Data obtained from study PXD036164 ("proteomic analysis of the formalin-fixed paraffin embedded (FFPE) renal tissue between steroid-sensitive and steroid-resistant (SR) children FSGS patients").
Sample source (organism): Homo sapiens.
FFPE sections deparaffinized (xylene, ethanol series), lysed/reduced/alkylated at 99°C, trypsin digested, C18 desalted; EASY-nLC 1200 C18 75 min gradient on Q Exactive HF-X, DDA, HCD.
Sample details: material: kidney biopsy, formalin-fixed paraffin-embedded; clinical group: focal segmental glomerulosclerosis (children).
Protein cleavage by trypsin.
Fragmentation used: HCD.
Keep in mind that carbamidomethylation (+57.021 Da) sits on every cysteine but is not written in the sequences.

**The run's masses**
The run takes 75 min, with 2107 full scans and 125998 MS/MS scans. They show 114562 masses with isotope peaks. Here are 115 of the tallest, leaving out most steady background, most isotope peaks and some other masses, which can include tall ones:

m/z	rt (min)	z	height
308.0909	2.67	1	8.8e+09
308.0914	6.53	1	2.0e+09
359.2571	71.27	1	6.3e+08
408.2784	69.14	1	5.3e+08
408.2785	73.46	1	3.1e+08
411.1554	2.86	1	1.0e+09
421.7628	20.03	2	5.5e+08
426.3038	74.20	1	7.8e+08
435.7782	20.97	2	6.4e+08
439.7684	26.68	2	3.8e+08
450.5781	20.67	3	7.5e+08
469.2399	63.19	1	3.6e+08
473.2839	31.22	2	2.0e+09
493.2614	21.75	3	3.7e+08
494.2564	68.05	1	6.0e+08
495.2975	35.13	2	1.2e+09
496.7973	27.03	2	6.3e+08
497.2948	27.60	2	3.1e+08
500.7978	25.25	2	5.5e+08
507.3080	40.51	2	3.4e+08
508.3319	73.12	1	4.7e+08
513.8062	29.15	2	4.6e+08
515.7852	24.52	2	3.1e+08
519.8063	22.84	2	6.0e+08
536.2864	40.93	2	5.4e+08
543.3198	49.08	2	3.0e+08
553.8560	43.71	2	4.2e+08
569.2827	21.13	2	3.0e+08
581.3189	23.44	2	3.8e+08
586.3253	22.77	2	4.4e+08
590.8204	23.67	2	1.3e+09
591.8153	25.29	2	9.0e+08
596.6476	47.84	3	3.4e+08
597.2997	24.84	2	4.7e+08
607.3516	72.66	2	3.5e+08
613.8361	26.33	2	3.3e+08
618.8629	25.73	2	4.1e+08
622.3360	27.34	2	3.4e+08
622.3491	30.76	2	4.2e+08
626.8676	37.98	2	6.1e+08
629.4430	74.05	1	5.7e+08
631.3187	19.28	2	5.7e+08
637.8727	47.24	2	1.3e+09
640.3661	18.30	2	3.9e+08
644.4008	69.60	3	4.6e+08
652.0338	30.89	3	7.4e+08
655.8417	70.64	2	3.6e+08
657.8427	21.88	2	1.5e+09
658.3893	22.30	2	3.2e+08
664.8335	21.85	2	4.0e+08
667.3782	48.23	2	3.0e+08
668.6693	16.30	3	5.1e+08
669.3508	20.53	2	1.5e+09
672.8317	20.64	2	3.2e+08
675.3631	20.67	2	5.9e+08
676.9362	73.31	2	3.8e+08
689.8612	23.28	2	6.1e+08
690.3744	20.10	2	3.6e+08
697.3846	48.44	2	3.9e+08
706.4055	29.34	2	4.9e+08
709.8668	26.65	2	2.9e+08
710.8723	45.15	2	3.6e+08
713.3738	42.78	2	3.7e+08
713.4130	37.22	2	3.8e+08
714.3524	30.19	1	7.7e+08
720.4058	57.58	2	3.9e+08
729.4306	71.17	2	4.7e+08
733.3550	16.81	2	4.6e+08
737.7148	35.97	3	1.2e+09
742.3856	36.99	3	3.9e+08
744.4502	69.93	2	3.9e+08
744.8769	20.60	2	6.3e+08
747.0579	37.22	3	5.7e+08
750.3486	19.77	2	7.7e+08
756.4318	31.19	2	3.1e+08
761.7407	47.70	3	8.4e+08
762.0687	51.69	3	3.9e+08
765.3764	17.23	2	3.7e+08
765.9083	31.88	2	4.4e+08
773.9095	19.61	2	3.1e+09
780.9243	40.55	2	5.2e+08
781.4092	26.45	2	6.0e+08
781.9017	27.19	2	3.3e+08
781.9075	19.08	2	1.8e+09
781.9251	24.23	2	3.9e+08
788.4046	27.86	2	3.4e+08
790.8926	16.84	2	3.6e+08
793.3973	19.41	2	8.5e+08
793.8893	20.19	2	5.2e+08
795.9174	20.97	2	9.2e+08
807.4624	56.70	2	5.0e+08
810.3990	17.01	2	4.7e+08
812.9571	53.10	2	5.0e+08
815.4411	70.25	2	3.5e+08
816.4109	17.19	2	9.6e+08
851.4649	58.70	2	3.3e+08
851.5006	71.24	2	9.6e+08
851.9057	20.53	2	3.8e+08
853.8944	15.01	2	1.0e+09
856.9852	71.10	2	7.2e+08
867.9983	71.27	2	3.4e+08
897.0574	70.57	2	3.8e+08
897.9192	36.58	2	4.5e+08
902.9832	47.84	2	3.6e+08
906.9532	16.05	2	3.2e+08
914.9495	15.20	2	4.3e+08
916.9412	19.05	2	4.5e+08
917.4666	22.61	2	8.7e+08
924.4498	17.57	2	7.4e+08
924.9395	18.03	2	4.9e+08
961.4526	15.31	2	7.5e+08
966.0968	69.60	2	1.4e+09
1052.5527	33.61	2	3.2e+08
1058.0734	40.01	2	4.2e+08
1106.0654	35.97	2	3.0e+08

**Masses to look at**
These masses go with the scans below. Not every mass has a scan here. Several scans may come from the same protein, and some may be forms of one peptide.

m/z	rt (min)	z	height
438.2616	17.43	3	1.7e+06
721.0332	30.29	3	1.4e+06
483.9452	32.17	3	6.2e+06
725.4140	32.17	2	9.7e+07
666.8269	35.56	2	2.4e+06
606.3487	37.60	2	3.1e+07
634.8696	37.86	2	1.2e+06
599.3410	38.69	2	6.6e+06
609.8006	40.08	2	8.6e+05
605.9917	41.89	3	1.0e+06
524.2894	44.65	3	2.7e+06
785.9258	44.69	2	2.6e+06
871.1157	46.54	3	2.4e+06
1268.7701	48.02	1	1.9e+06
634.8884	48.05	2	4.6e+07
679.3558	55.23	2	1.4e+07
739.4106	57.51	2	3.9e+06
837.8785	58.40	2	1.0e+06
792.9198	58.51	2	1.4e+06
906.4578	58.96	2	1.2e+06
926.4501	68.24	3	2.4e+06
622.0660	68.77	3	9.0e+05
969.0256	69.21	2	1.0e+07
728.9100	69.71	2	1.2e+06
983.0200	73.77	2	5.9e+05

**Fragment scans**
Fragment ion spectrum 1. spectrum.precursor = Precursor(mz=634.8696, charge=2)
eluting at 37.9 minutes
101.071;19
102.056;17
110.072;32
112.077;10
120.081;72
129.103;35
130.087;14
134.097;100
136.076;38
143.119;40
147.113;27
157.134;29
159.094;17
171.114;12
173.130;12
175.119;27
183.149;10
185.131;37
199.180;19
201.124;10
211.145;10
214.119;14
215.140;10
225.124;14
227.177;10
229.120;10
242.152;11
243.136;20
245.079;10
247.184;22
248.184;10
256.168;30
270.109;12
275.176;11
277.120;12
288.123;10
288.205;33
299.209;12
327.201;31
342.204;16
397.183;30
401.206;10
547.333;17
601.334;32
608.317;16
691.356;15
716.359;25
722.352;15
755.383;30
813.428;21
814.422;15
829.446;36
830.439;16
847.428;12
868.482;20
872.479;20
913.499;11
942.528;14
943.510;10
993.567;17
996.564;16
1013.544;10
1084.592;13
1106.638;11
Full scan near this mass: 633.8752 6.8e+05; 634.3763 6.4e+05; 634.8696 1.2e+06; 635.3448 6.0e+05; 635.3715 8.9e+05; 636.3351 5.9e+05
Fragment ions: 175.12 is y1; 288.21 is y2; 601.33 is y5; 716.36 is y6; 829.45 is y7; 942.53 is y8; 1084.59 is y10; 185.13 is b2; 256.17 is b3; 327.20 is b4; 157.13 is a2; 299.21 is a4; 214.12 is internal AAA; 342.20 is internal ILN(+0.98)
Match: IAAAILN(+0.98)TPDLR
Probability: 99%
Not ruled out: none close

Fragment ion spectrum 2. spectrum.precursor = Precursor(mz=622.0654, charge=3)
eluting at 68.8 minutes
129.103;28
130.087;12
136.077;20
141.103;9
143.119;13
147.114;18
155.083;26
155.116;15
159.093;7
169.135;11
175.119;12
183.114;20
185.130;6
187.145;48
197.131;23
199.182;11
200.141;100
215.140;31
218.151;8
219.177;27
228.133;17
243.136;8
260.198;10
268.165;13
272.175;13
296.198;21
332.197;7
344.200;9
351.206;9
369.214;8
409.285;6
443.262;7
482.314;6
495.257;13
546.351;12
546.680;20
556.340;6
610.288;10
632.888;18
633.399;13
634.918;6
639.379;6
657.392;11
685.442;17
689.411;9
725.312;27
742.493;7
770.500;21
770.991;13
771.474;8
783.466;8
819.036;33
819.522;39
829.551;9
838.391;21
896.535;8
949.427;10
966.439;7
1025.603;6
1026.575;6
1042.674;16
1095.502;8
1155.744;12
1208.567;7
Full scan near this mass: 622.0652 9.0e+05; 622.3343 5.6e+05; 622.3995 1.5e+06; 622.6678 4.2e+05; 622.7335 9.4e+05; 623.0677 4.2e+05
Fragment ions: 147.11 is y1; 260.20 is y2; 187.15 is y3++; 829.55 is y7; 1042.67 is y9; 1155.74 is y10; 634.92 is y11++; 685.44 is y12++; 770.50 is y14++; 819.04 is y15++; 546.35 is y15+++; 228.13 is b2; 632.89 is b12++; 129.10 is y1-H2O; 130.09 is y1-NH3; 200.14 is a2; 268.17 is internal IPG; 369.21 is internal PGIT; 443.26 is internal NVSK(+14.02); 546.68 is y15+++ M+1
Match: NIPGITLLNVSK(+14.02)LNILK
Probability: 85%
Not ruled out: anything else - 15%

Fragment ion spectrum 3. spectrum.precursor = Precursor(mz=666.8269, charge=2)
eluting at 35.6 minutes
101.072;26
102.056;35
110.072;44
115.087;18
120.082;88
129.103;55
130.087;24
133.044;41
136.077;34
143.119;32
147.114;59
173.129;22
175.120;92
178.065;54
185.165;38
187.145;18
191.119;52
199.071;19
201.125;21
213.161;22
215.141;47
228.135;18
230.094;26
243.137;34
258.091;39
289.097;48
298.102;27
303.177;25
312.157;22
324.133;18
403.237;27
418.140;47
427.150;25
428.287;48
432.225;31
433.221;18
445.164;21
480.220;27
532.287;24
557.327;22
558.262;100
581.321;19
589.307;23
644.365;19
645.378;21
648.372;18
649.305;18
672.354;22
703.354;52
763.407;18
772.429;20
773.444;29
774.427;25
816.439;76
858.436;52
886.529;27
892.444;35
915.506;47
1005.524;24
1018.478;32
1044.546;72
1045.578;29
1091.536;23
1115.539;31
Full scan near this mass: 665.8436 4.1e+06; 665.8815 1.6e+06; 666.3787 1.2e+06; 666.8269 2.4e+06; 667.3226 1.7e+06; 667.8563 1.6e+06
Fragment ions: 175.12 is y1; 589.31 is y4; 703.35 is y5; 816.44 is y6; 915.51 is y7; 1044.55 is y8; 289.10 is b2; 418.14 is b3; 133.04 is a1; 101.07 is imm. Q; 102.06 is imm. E
Match: CQEVINWLDR
Probability: 99%
Not ruled out: none close

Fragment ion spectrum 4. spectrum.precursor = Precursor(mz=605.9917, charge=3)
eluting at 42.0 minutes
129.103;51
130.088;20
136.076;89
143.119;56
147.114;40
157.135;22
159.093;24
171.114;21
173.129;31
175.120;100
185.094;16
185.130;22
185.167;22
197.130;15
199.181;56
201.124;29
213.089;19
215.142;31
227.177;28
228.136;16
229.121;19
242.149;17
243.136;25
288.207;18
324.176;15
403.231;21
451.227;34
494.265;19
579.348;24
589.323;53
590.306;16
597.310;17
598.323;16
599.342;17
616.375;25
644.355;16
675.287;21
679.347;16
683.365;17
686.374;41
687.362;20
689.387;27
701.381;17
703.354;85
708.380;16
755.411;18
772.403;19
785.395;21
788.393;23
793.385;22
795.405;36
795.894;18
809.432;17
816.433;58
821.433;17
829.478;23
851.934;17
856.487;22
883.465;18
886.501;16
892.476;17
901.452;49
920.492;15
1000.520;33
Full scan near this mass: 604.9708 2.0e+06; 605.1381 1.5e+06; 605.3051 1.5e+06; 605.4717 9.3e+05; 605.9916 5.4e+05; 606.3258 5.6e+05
Compared with scan 3, the neutral mass is about 483.31 Da heavier. The peaks in common include scan 3's y1, y5 and y6. Moved by the same mass: that scan's b2 to 772.40 (b6 here), b3 to 901.45 (b7 here).
Fragment ions: 175.12 is y1; 403.23 is y3; 589.32 is y4; 703.35 is y5; 816.43 is y6; 795.41 is y12++; 851.93 is y13++; 227.18 is b2; 644.36 is b5; 772.40 is b6; 901.45 is b7; 451.23 is b7++; 1000.52 is b8; 821.43 is b13++; 755.41 is b12-NH3++; 199.18 is a2; 159.09 is imm. W
Match: ILDK(+14.02)CQEVINWLDR
Probability: 70%
Not ruled out: ILD(+14.02)KCQEVINWLDR - 20%
Same sequence; the site is what is uncertain.

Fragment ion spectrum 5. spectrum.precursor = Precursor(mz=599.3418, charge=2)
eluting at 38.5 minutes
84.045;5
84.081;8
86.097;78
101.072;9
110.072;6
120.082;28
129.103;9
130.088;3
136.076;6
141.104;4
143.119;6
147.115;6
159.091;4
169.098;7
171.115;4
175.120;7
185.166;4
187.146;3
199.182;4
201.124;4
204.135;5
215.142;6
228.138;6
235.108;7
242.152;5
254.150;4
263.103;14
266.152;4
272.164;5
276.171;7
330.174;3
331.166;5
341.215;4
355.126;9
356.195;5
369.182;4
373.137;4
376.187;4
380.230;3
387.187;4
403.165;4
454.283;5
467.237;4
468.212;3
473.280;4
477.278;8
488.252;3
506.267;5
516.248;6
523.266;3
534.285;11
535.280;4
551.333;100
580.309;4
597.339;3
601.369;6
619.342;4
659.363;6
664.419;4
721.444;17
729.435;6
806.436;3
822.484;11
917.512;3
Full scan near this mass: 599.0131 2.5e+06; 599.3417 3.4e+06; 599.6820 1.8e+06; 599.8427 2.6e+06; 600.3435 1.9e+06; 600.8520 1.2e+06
Fragment ions: 454.28 is y4; 551.33 is y5; 276.17 is y5++; 664.42 is y6; 721.44 is y7; 822.48 is y8; 263.10 is b2; 376.19 is b3; 516.25 is b5-H2O; 235.11 is a2; 141.10 is internal PA-CO; 143.12 is internal GI-CO; 169.10 is internal PA; 171.12 is internal GI; 187.15 is internal LT-CO; 215.14 is internal LT; 254.15 is internal LTG-H2O; 266.15 is internal PPA; 272.16 is internal LTG; 387.19 is internal DLTG; 86.10 is imm. L/I; 120.08 is imm. F
Match: FDLTGIPPAPR(+14.02)
Probability: 45%
Not ruled out: anything else - 55%

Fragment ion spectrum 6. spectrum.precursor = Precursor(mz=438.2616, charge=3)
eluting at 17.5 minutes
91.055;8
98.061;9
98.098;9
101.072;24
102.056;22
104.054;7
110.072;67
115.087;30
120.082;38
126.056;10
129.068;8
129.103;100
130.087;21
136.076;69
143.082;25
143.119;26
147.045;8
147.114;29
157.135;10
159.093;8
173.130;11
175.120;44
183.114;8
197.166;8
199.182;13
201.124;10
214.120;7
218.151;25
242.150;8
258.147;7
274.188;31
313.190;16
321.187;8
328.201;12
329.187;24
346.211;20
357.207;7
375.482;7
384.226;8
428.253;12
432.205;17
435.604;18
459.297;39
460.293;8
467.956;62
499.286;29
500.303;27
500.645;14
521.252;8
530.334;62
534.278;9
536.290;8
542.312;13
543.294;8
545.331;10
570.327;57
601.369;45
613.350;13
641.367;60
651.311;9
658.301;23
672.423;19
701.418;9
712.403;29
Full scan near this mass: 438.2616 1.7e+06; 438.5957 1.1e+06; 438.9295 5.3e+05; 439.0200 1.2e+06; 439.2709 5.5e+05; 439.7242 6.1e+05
Fragment ions: nothing assigned
Match: no peptide assigned

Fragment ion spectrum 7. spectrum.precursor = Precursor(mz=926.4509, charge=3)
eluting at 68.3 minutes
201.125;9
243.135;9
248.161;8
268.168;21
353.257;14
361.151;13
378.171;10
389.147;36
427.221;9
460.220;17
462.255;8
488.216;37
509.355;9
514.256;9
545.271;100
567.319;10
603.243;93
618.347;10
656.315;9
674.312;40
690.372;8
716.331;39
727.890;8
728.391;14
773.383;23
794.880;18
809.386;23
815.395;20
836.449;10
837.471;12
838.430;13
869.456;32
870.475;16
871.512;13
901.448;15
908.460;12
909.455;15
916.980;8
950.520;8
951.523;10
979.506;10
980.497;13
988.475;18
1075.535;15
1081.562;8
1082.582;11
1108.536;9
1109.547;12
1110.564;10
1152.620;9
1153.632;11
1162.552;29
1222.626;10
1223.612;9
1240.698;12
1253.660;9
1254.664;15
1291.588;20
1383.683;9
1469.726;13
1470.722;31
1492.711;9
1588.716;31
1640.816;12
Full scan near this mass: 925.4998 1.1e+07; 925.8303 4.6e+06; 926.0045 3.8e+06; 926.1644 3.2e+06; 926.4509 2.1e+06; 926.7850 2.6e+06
Fragment ions: 545.27 is y5; 674.31 is y6; 773.38 is y7; 901.45 is y8; 988.48 is y9; 1162.55 is y11; 1291.59 is y12; 794.88 is y15++; 389.15 is b3; 488.22 is b4; 603.24 is b5; 716.33 is b6; 815.40 is b7; 656.32 is y6-H2O; 1469.73 is b14-NH3; 361.15 is a3; 460.22 is a4; 201.13 is internal SL; 243.14 is internal LE; 378.17 is internal YVD; 427.22 is internal PSLE; 514.26 is internal PSLES
Match: (-17.03)-QNYVDLVSSLSPSLESSSQVEPGTDR
Probability: 99%
Not ruled out: none close

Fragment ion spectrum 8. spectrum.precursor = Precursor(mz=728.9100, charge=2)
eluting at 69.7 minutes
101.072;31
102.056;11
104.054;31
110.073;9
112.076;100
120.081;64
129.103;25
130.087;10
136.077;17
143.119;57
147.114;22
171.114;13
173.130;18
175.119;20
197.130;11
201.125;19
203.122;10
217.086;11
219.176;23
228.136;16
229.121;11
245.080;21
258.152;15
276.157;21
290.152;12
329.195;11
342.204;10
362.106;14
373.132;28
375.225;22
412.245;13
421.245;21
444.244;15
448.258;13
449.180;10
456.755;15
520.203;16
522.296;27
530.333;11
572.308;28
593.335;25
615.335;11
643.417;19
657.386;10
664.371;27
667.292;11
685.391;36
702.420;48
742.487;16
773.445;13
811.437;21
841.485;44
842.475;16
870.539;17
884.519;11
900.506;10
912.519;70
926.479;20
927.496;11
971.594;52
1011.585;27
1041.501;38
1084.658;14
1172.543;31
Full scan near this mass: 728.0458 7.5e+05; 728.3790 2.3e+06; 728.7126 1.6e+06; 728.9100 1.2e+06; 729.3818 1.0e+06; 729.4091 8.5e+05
Fragment ions: 175.12 is y1; 530.33 is y4; 643.42 is y5; 742.49 is y6; 870.54 is y7; 971.59 is y8; 1084.66 is y9; 245.08 is b2; 373.13 is b3; 927.50 is b8; 217.09 is a2; 101.07 is imm. Q; 102.06 is imm. E
Match: DEQITQVLELLR
Probability: 99%
Not ruled out: none close

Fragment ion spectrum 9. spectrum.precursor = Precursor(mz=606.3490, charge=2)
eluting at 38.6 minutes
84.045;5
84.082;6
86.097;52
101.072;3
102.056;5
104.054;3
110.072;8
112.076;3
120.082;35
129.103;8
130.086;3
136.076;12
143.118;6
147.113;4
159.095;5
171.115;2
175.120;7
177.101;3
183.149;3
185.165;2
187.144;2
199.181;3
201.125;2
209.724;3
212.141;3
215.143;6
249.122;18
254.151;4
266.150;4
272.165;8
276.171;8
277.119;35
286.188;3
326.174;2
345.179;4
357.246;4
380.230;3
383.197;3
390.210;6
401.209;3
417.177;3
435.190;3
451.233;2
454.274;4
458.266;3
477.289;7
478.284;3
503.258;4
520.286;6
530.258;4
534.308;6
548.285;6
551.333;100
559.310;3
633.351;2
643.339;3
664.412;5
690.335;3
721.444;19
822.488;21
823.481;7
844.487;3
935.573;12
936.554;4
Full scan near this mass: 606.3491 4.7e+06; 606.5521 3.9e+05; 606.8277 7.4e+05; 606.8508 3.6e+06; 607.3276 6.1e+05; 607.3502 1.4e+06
Fragment ions: nothing assigned
Match: not identified

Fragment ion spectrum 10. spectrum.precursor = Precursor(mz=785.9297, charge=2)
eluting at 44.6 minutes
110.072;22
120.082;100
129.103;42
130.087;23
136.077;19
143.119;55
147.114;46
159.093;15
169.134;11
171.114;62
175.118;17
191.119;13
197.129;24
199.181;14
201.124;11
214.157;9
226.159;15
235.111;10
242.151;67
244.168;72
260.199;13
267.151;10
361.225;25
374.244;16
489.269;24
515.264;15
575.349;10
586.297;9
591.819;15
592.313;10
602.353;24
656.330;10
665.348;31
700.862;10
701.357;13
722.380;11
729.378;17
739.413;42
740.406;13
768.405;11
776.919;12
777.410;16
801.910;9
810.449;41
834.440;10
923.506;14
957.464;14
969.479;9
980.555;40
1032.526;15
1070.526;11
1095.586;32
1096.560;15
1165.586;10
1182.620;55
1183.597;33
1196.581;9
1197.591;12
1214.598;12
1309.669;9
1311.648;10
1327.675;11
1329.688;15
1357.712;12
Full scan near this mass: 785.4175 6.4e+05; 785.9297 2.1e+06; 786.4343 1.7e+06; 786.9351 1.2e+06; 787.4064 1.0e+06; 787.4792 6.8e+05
Fragment ions: 147.11 is y1; 244.17 is y2; 1357.71 is y12; 214.16 is b2; 515.26 is b4; 586.30 is b5; 957.46 is b8; 1070.53 is b9; 1214.60 is b11; 1327.68 is b12; 129.10 is y1-H2O; 130.09 is y1-NH3; 197.13 is b2-NH3; 1196.58 is b11-H2O; 1197.59 is b11-NH3; 1309.67 is b12-H2O; 776.92 is parent-H2O++; 777.41 is parent-NH3++; 242.15 is internal ALG; 159.09 is imm. W
Match: AK(+14.02)WDAWNALGSLPK
Probability: 85%
Not ruled out: anything else - 15%

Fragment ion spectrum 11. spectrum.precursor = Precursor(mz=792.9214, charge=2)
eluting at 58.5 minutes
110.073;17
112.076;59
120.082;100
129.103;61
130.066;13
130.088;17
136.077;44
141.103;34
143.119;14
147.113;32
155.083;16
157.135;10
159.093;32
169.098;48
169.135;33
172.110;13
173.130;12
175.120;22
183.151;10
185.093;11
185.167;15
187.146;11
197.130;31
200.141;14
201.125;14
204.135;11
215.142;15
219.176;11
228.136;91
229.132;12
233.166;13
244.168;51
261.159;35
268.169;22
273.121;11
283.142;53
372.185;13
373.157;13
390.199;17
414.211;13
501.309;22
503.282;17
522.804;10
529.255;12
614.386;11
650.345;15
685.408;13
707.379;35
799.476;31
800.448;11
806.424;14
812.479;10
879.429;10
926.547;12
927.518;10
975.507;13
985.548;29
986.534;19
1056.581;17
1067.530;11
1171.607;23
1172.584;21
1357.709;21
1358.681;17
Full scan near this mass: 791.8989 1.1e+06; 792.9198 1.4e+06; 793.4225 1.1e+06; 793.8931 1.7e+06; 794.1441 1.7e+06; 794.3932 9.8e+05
Compared with scan 10, the neutral mass is about 13.98 Da heavier. Recurring here: that scan's y1, y2 and y12. Moved by the same mass: scan 10's b2 to 228.14.
Fragment ions: 147.11 is y1; 244.17 is y2; 501.31 is y5; 614.39 is y6; 799.48 is y8; 985.55 is y9; 1056.58 is y10; 1171.61 is y11; 1357.71 is y12; 228.14 is b2; 414.21 is b3; 129.10 is y1-H2O; 130.09 is y1-NH3; 200.14 is a2; 159.09 is imm. W
Match: AK(+27.99)WDAWNALGSLPK
Probability: 80%
Not ruled out: (+27.99)-AKWDAWNALGSLPK - 10%
Same sequence; the site is what is uncertain.

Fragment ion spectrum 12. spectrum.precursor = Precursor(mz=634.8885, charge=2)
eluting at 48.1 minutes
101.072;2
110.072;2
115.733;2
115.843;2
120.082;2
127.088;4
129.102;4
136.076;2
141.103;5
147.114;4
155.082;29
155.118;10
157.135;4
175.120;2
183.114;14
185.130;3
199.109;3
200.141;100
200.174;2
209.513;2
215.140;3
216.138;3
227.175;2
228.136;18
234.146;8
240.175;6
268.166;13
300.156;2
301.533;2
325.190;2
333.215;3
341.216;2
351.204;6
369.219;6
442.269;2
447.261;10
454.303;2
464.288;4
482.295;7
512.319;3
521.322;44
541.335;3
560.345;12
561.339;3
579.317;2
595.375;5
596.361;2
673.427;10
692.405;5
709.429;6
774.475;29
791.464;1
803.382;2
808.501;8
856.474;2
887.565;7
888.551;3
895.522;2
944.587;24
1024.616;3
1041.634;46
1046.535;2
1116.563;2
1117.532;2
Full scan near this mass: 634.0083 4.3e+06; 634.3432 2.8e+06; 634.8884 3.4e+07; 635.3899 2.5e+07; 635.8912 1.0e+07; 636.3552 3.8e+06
Relative to scan 2, the neutral mass is about 595.41 Da lighter. Shared peaks include scan 2's b2 and y1. Shifted by that mass, divided by the ion's charge: that scan's y7 to 234.15 (y2 here), y9 to 447.26 (y4 here), y10 to 560.35 (y5 here), y15++ to 521.32 (y10++ here).
Fragment ions: 147.11 is y1; 234.15 is y2; 333.22 is y3; 447.26 is y4; 560.35 is y5; 673.43 is y6; 774.48 is y7; 887.57 is y8; 944.59 is y9; 1041.63 is y10; 521.32 is y10++; 228.14 is b2; 325.19 is b3; 709.43 is b7; 129.10 is y1-H2O; 216.14 is y2-H2O; 1024.62 is y10-NH3; 512.32 is y10-H2O++; 579.32 is b6-NH3; 692.41 is b7-NH3; 200.14 is a2; 127.09 is internal PG-CO; 155.08 is internal PG; 215.14 is internal IT; 227.18 is internal LL; 268.17 is internal IPG; 442.27 is internal TLLN
Match: NIPGITLLNVSK
Probability: 99%
Not ruled out: none close

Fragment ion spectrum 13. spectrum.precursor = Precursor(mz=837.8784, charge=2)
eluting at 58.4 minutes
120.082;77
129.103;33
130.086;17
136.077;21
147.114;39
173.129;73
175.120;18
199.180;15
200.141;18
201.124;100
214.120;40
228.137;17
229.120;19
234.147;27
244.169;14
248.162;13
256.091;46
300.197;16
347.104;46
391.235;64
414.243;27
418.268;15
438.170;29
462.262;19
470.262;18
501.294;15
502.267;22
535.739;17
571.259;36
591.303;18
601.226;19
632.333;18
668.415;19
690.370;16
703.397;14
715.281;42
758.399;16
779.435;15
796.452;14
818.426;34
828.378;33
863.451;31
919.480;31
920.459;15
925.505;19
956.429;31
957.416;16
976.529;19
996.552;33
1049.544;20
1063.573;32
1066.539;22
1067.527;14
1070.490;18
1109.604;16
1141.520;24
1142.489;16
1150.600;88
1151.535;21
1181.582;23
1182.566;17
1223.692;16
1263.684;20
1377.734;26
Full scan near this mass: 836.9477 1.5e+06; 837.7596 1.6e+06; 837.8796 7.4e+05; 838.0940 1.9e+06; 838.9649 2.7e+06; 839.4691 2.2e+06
Fragment ions: 147.11 is y1; 234.15 is y2; 462.26 is y4; 591.30 is y5; 690.37 is y6; 818.43 is y8; 919.48 is y9; 1066.54 is y10; 1181.58 is y11; 347.10 is b3; 129.10 is y1-H2O; 130.09 is y1-NH3; 228.14 is internal GAV; 120.08 is imm. F
Match: (+27.99)-TCGFDFTGAVEDISK
Probability: 90%
Not ruled out: none close

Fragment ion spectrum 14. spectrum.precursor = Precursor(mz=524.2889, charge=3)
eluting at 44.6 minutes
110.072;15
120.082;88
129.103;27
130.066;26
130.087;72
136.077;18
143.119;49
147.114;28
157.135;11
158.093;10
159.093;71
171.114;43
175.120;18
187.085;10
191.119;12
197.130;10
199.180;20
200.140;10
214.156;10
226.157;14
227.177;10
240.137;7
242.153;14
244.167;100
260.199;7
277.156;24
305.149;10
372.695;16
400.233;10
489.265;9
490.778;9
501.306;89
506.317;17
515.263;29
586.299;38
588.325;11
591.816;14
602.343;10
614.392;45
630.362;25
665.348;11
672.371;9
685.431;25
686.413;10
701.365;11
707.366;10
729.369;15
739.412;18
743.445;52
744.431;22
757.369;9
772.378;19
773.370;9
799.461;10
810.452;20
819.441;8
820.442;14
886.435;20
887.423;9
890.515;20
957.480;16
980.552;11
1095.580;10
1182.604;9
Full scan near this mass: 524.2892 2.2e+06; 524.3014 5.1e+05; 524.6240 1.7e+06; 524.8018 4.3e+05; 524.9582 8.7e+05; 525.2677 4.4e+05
The same neutral mass as scan 10, at another charge and at about the same time. Shared peaks include that scan's b2, b4, b5, b8, y1 and y2.
Fragment ions: 147.11 is y1; 244.17 is y2; 501.31 is y5; 614.39 is y6; 685.43 is y7; 799.46 is y8; 214.16 is b2; 400.23 is b3; 515.26 is b4; 586.30 is b5; 772.38 is b6; 886.44 is b7; 957.48 is b8; 129.10 is y1-H2O; 130.09 is y1-NH3; 226.16 is y2-H2O; 242.15 is y5-H2O++; 197.13 is b2-NH3; 143.12 is internal LG-CO; 171.11 is internal LG; 159.09 is imm. W
Match: AK(+14.02)WDAWNALGSLPK
Probability: 85%
Not ruled out: anything else - 15%

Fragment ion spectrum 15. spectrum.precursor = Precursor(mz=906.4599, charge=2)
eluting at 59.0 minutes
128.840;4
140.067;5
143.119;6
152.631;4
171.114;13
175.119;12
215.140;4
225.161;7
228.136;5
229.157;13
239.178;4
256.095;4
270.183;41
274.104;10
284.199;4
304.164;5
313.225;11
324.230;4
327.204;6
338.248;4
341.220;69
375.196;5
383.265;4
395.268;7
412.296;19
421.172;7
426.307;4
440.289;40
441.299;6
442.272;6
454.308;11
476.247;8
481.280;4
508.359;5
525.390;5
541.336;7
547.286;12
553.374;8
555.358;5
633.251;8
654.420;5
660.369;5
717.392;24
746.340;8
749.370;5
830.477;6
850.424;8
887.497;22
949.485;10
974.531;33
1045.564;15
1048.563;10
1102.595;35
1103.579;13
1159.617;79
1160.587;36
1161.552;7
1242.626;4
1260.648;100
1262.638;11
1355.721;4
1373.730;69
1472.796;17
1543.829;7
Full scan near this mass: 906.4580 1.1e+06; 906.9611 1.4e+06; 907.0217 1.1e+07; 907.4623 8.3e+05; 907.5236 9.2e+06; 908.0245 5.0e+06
Fragment ions: 749.37 is y7; 850.42 is y8; 949.49 is y9; 1048.56 is y10; 274.10 is b3; 421.17 is b4; 1373.73 is y13-H2O; 256.10 is b3-H2O; 633.25 is b6-H2O; 746.34 is b7-H2O
Match: (+27.99)-STGFETLVVTSEDGITK
Probability: 40%
Not ruled out: anything else - 60%

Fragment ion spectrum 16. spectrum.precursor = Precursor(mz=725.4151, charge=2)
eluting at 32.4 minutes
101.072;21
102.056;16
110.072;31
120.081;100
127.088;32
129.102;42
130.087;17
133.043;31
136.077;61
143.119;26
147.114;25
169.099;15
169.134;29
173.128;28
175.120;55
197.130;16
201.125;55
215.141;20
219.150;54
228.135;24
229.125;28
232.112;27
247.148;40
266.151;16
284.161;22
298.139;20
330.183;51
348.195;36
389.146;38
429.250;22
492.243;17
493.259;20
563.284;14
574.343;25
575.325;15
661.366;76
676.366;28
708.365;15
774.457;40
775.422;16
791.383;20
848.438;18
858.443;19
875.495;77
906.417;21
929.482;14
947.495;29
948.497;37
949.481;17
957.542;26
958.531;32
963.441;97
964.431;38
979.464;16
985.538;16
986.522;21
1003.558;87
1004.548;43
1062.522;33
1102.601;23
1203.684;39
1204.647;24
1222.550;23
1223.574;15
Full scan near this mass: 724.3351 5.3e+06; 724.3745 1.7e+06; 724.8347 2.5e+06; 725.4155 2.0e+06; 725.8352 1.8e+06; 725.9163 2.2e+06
Fragment ions: 175.12 is y1; 574.34 is y6; 661.37 is y7; 774.46 is y8; 875.50 is y9; 1003.56 is y10; 1102.60 is y11; 1203.68 is y12; 247.15 is b2; 348.20 is b3; 575.33 is b5; 676.37 is b6; 985.54 is y10-H2O; 986.52 is y10-NH3; 330.18 is b3-H2O; 429.25 is b4-H2O; 219.15 is a2; 101.07 is imm. Q; 120.08 is imm. F
Match: FVTVQTISGTGALR
Probability: 99%
Not ruled out: none close

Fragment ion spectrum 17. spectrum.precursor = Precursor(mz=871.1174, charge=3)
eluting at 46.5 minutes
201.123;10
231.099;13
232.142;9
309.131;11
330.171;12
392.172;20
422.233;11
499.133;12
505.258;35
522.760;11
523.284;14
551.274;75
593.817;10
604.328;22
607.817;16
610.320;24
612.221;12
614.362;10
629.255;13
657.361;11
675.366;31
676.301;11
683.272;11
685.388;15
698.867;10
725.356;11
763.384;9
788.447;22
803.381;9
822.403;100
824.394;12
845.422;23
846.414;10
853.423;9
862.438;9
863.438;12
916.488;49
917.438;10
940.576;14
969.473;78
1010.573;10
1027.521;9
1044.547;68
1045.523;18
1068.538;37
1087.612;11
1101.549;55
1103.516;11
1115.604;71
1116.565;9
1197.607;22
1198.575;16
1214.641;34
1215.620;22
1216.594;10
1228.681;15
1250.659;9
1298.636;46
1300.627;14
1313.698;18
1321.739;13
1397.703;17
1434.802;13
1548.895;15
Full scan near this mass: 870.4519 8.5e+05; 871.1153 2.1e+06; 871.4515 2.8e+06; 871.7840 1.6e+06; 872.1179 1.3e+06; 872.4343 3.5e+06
Fragment ions: 422.23 is y3; 523.28 is y4; 610.32 is y5; 725.36 is y6; 822.40 is y7; 969.47 is y8; 1068.54 is y9; 1298.64 is y11; 1397.70 is y12; 614.36 is b6; 685.39 is b7; 845.42 is b8; 522.76 is b10++; 1101.55 is b11; 551.27 is b11++; 1214.64 is b12; 607.82 is b12++; 1313.70 is b13; 657.36 is b13++; 1197.61 is b12-NH3; 698.87 is b14-H2O++; 763.38 is b15-H2O++; 201.12 is internal VT; 231.10 is internal TE; 676.30 is internal PDSTFQ
Match: K(+14.02)LTAGEACAQGLVTEVFPDSTFQK
Probability: 60%
Not ruled out: KLTAGE(+14.02)ACAQGLVTEVFPDSTFQK - 25%; anything else - 15%
Same sequence; the site is what is uncertain.

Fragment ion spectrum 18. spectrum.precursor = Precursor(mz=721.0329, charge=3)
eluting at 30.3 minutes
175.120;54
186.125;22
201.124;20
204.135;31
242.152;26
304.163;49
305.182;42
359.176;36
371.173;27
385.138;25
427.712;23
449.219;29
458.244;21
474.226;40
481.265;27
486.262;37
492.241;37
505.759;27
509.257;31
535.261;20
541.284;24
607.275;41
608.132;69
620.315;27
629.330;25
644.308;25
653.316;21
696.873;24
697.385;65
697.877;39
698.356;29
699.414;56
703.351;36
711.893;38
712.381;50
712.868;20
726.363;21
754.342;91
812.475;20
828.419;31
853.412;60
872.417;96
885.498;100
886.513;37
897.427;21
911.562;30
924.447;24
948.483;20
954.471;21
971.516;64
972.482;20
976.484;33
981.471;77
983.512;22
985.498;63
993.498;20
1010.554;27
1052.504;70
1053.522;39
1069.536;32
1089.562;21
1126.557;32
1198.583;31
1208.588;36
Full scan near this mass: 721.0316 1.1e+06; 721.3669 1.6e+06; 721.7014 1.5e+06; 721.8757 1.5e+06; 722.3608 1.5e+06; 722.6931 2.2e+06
Fragment ions: 175.12 is y1; 492.24 is y4; 607.28 is y5; 754.34 is y6; 853.41 is y7; 924.45 is y8; 981.47 is y9; 1052.50 is y10; 1208.59 is y12; 726.36 is b7; 427.71 is b8++; 505.76 is b10++; 474.23 is y4-H2O; 993.50 is b10-NH3
Match: LPGYASHQVGVAGAVFDESTR
Probability: 99%
Not ruled out: none close

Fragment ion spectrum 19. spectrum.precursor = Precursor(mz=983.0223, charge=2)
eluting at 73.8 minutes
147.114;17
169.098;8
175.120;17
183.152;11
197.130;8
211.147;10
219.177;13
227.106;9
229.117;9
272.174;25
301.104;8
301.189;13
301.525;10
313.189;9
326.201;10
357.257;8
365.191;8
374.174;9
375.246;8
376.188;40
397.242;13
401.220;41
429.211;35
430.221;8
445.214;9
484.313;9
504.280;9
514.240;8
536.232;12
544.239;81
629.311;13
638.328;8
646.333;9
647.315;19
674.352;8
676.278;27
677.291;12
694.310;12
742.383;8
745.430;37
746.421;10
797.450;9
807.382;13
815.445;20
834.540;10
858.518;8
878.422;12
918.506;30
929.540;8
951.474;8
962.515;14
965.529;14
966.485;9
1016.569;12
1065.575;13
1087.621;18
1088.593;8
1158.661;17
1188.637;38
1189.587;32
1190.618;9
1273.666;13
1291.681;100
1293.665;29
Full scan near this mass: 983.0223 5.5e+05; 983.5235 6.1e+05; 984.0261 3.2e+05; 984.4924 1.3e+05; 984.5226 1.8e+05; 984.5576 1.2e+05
Fragment ions: 147.11 is y1; 365.19 is y3; 745.43 is y7; 858.52 is y8; 929.54 is y9; 1016.57 is y10; 1087.62 is y11; 1158.66 is y12; 376.19 is b3; 807.38 is b7; 878.42 is b8; 676.28 is b6-H2O
Match: (+27.99)-YAICSALAASALPALVMSK
Probability: 90%
Not ruled out: none close

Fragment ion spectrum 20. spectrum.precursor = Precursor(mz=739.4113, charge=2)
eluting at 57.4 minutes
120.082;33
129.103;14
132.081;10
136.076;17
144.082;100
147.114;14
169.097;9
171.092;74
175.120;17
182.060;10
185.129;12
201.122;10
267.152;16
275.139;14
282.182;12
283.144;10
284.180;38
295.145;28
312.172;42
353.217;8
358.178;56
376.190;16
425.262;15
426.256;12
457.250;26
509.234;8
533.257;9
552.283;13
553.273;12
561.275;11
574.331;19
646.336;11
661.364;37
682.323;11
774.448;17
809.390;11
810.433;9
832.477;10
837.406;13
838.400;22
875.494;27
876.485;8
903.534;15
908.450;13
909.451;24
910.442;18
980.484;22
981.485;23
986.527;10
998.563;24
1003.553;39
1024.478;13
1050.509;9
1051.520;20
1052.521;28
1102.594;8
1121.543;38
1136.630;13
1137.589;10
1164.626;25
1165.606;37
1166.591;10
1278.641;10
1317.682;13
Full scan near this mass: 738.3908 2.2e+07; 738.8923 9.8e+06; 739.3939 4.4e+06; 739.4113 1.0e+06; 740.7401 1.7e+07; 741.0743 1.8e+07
Compared with scan 16, the neutral mass is about 27.99 Da heavier. The peaks in common include scan 16's y1, y6, y7, y8, y9 and y10. Shifted by that mass: that scan's b2 to 275.14, b3 to 376.19.
Fragment ions: 175.12 is y1; 574.33 is y6; 661.36 is y7; 774.45 is y8; 875.49 is y9; 1003.55 is y10; 275.14 is b2; 376.19 is b3; 986.53 is y10-NH3; 358.18 is b3-H2O; 457.25 is b4-H2O; 120.08 is imm. F
Match: (+27.99)-FVTVQTISGTGALR
Probability: 85%
Not ruled out: anything else - 15%

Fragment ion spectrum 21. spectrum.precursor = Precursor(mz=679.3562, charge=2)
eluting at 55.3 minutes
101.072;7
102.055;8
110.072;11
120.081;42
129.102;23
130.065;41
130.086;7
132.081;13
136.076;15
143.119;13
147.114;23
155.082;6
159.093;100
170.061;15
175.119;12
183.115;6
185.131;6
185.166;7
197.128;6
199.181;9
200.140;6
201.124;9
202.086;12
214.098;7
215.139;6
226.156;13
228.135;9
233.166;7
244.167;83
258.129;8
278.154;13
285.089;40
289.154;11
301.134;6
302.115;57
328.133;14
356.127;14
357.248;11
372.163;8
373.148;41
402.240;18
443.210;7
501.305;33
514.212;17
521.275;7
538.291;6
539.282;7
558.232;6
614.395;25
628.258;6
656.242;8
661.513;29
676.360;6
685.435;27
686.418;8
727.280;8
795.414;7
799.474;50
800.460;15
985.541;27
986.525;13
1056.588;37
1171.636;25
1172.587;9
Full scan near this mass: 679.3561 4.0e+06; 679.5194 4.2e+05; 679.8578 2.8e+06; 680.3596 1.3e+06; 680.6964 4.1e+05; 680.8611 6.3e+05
Against scan 10, the neutral mass is about 213.15 Da lighter. Recurring here: scan 10's y1 and y2. Shifted by that mass: that scan's b4 to 302.12 (b2 here), b5 to 373.15 (b3 here).
Fragment ions: 147.11 is y1; 244.17 is y2; 357.25 is y3; 501.31 is y5; 614.40 is y6; 685.44 is y7; 799.47 is y8; 985.54 is y9; 1056.59 is y10; 302.12 is b2; 373.15 is b3; 129.10 is y1-H2O; 130.09 is y1-NH3; 226.16 is y2-H2O; 656.24 is b5-NH3; 727.28 is b6-NH3; 183.12 is internal SL-H2O; 185.13 is internal AL; 201.12 is internal SL; 159.09 is imm. W
Match: WDAWNALGSLPK
Probability: 99%
Not ruled out: none close

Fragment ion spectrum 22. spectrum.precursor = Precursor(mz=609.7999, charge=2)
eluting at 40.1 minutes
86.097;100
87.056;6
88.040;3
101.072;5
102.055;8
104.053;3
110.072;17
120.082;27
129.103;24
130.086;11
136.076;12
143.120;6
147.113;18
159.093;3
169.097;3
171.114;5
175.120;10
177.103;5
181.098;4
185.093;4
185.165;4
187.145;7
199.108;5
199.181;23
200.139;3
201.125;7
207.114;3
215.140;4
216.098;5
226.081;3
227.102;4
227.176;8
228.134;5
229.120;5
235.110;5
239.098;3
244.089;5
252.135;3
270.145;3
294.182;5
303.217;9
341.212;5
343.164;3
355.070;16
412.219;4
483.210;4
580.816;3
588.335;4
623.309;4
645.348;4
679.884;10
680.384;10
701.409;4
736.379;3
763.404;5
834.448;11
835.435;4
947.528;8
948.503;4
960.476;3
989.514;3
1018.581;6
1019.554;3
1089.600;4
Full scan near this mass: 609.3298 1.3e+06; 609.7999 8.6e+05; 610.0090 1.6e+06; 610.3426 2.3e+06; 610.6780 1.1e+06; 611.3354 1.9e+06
Fragment ions: 147.11 is y1; 294.18 is y2; 623.31 is y5; 736.38 is y6; 960.48 is y8; 483.21 is b4; 129.10 is y1-H2O; 130.09 is y1-NH3; 86.10 is imm. L/I; 102.06 is imm. E; 104.05 is imm. M; 110.07 is imm. H; 120.08 is imm. F
Match: (+27.99)-MVSHLAEEFK
Probability: 45%
Not ruled out: anything else - 55%

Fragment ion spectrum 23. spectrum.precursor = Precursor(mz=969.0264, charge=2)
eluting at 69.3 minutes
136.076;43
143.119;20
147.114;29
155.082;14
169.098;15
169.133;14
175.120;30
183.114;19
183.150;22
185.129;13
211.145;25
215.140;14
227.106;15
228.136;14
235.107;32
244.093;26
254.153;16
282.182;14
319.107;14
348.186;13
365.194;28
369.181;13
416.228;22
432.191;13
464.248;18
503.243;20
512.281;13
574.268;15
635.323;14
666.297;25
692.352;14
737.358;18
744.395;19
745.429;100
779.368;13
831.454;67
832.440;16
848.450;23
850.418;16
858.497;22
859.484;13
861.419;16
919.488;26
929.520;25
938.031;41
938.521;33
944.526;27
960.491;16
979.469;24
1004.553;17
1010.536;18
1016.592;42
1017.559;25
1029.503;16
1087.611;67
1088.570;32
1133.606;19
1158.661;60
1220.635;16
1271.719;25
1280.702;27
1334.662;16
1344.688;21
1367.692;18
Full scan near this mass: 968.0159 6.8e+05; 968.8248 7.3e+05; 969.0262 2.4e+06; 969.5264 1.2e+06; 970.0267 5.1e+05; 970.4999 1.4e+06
Against scan 19, this peptide measures about 27.99 Da lighter. The peaks in common include that scan's y1, y7, y10, y11 and y12. Shifted by that mass: scan 19's b8 to 850.42.
Fragment ions: 147.11 is y1; 464.25 is y4; 745.43 is y7; 858.50 is y8; 1016.59 is y10; 1087.61 is y11; 1158.66 is y12; 1271.72 is y13; 235.11 is b2; 348.19 is b3; 666.30 is b6; 779.37 is b7; 850.42 is b8; 960.49 is parent-NH3++; 282.18 is internal ALP; 319.11 is internal CSA; 432.19 is internal AICS; 136.08 is imm. Y
Match: YAICSALAASALPALVMSK
Probability: 99%
Not ruled out: none close

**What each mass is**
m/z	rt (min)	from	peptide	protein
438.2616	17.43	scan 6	unknown	-
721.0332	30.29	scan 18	LPGYASHQVGVAGAVFDESTR	NUDT6
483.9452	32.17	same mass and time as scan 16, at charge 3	FVTVQTISGTGALR	GOT2
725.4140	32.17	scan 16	FVTVQTISGTGALR	GOT2
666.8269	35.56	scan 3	CQEVINWLDR	HSPA2
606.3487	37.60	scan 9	unknown	-
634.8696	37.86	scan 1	IAAAILN(+0.98)TPDLR	GOT2
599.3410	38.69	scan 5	FDLTGIPPAPR(+14.02) (only a guess)	HSPA2 (or a close relative), if the peptide is right
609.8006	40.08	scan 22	(+27.99)-MVSHLAEEFK (only a guess)	HSPA2, if the peptide is right
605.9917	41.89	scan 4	ILDK(+14.02)CQEVINWLDR (site uncertain)	HSPA2
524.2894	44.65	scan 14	AK(+14.02)WDAWNALGSLPK	ECI2
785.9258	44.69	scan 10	AK(+14.02)WDAWNALGSLPK	ECI2
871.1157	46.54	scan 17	K(+14.02)LTAGEACAQGLVTEVFPDSTFQK (site uncertain)	ECI2
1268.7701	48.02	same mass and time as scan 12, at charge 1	NIPGITLLNVSK	RPL4
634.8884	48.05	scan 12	NIPGITLLNVSK	RPL4
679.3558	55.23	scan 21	WDAWNALGSLPK	ECI2
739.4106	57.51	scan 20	(+27.99)-FVTVQTISGTGALR	GOT2
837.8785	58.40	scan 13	(+27.99)-TCGFDFTGAVEDISK	GOT2
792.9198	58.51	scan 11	AK(+27.99)WDAWNALGSLPK (site uncertain)	ECI2
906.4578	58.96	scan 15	(+27.99)-STGFETLVVTSEDGITK (only a guess)	ECI2, if the peptide is right
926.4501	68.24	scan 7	(-17.03)-QNYVDLVSSLSPSLESSSQVEPGTDR	ECI2
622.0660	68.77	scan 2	NIPGITLLNVSK(+14.02)LNILK	RPL4
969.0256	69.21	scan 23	YAICSALAASALPALVMSK	RPL4
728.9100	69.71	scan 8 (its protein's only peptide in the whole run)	DEQITQVLELLR	GIMAP8 (rests on one peptide)
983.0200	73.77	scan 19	(+27.99)-YAICSALAASALPALVMSK	RPL4

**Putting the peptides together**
- Scans 1, 13, 16 and 20: 3 peptides of Aspartate aminotransferase, mitochondrial (GOT2, P00505). These scans cover residues 126-139, 186-200 and 326-337 of its 430 residues.
- Scans 2, 12, 19 and 23: 3 peptides of Large ribosomal subunit protein uL4 (RPL4, P36578). These scans cover residues 122-140 and 223-239 of its 427 residues.
- Scans 3 and 4: 2 peptides of Heat shock-related 70 kDa protein 2 (HSPA2, P54652). These scans cover residues 573-586 of its 639 residues. Scans 5 and 22 may belong here too.
- Scans 7, 10, 11, 14, 17 and 21: 4 peptides of Enoyl-CoA delta isomerase 2 (ECI2, O75521). These scans cover residues 91-104, 109-134 and 305-328 of its 394 residues. Scan 15 may belong here too.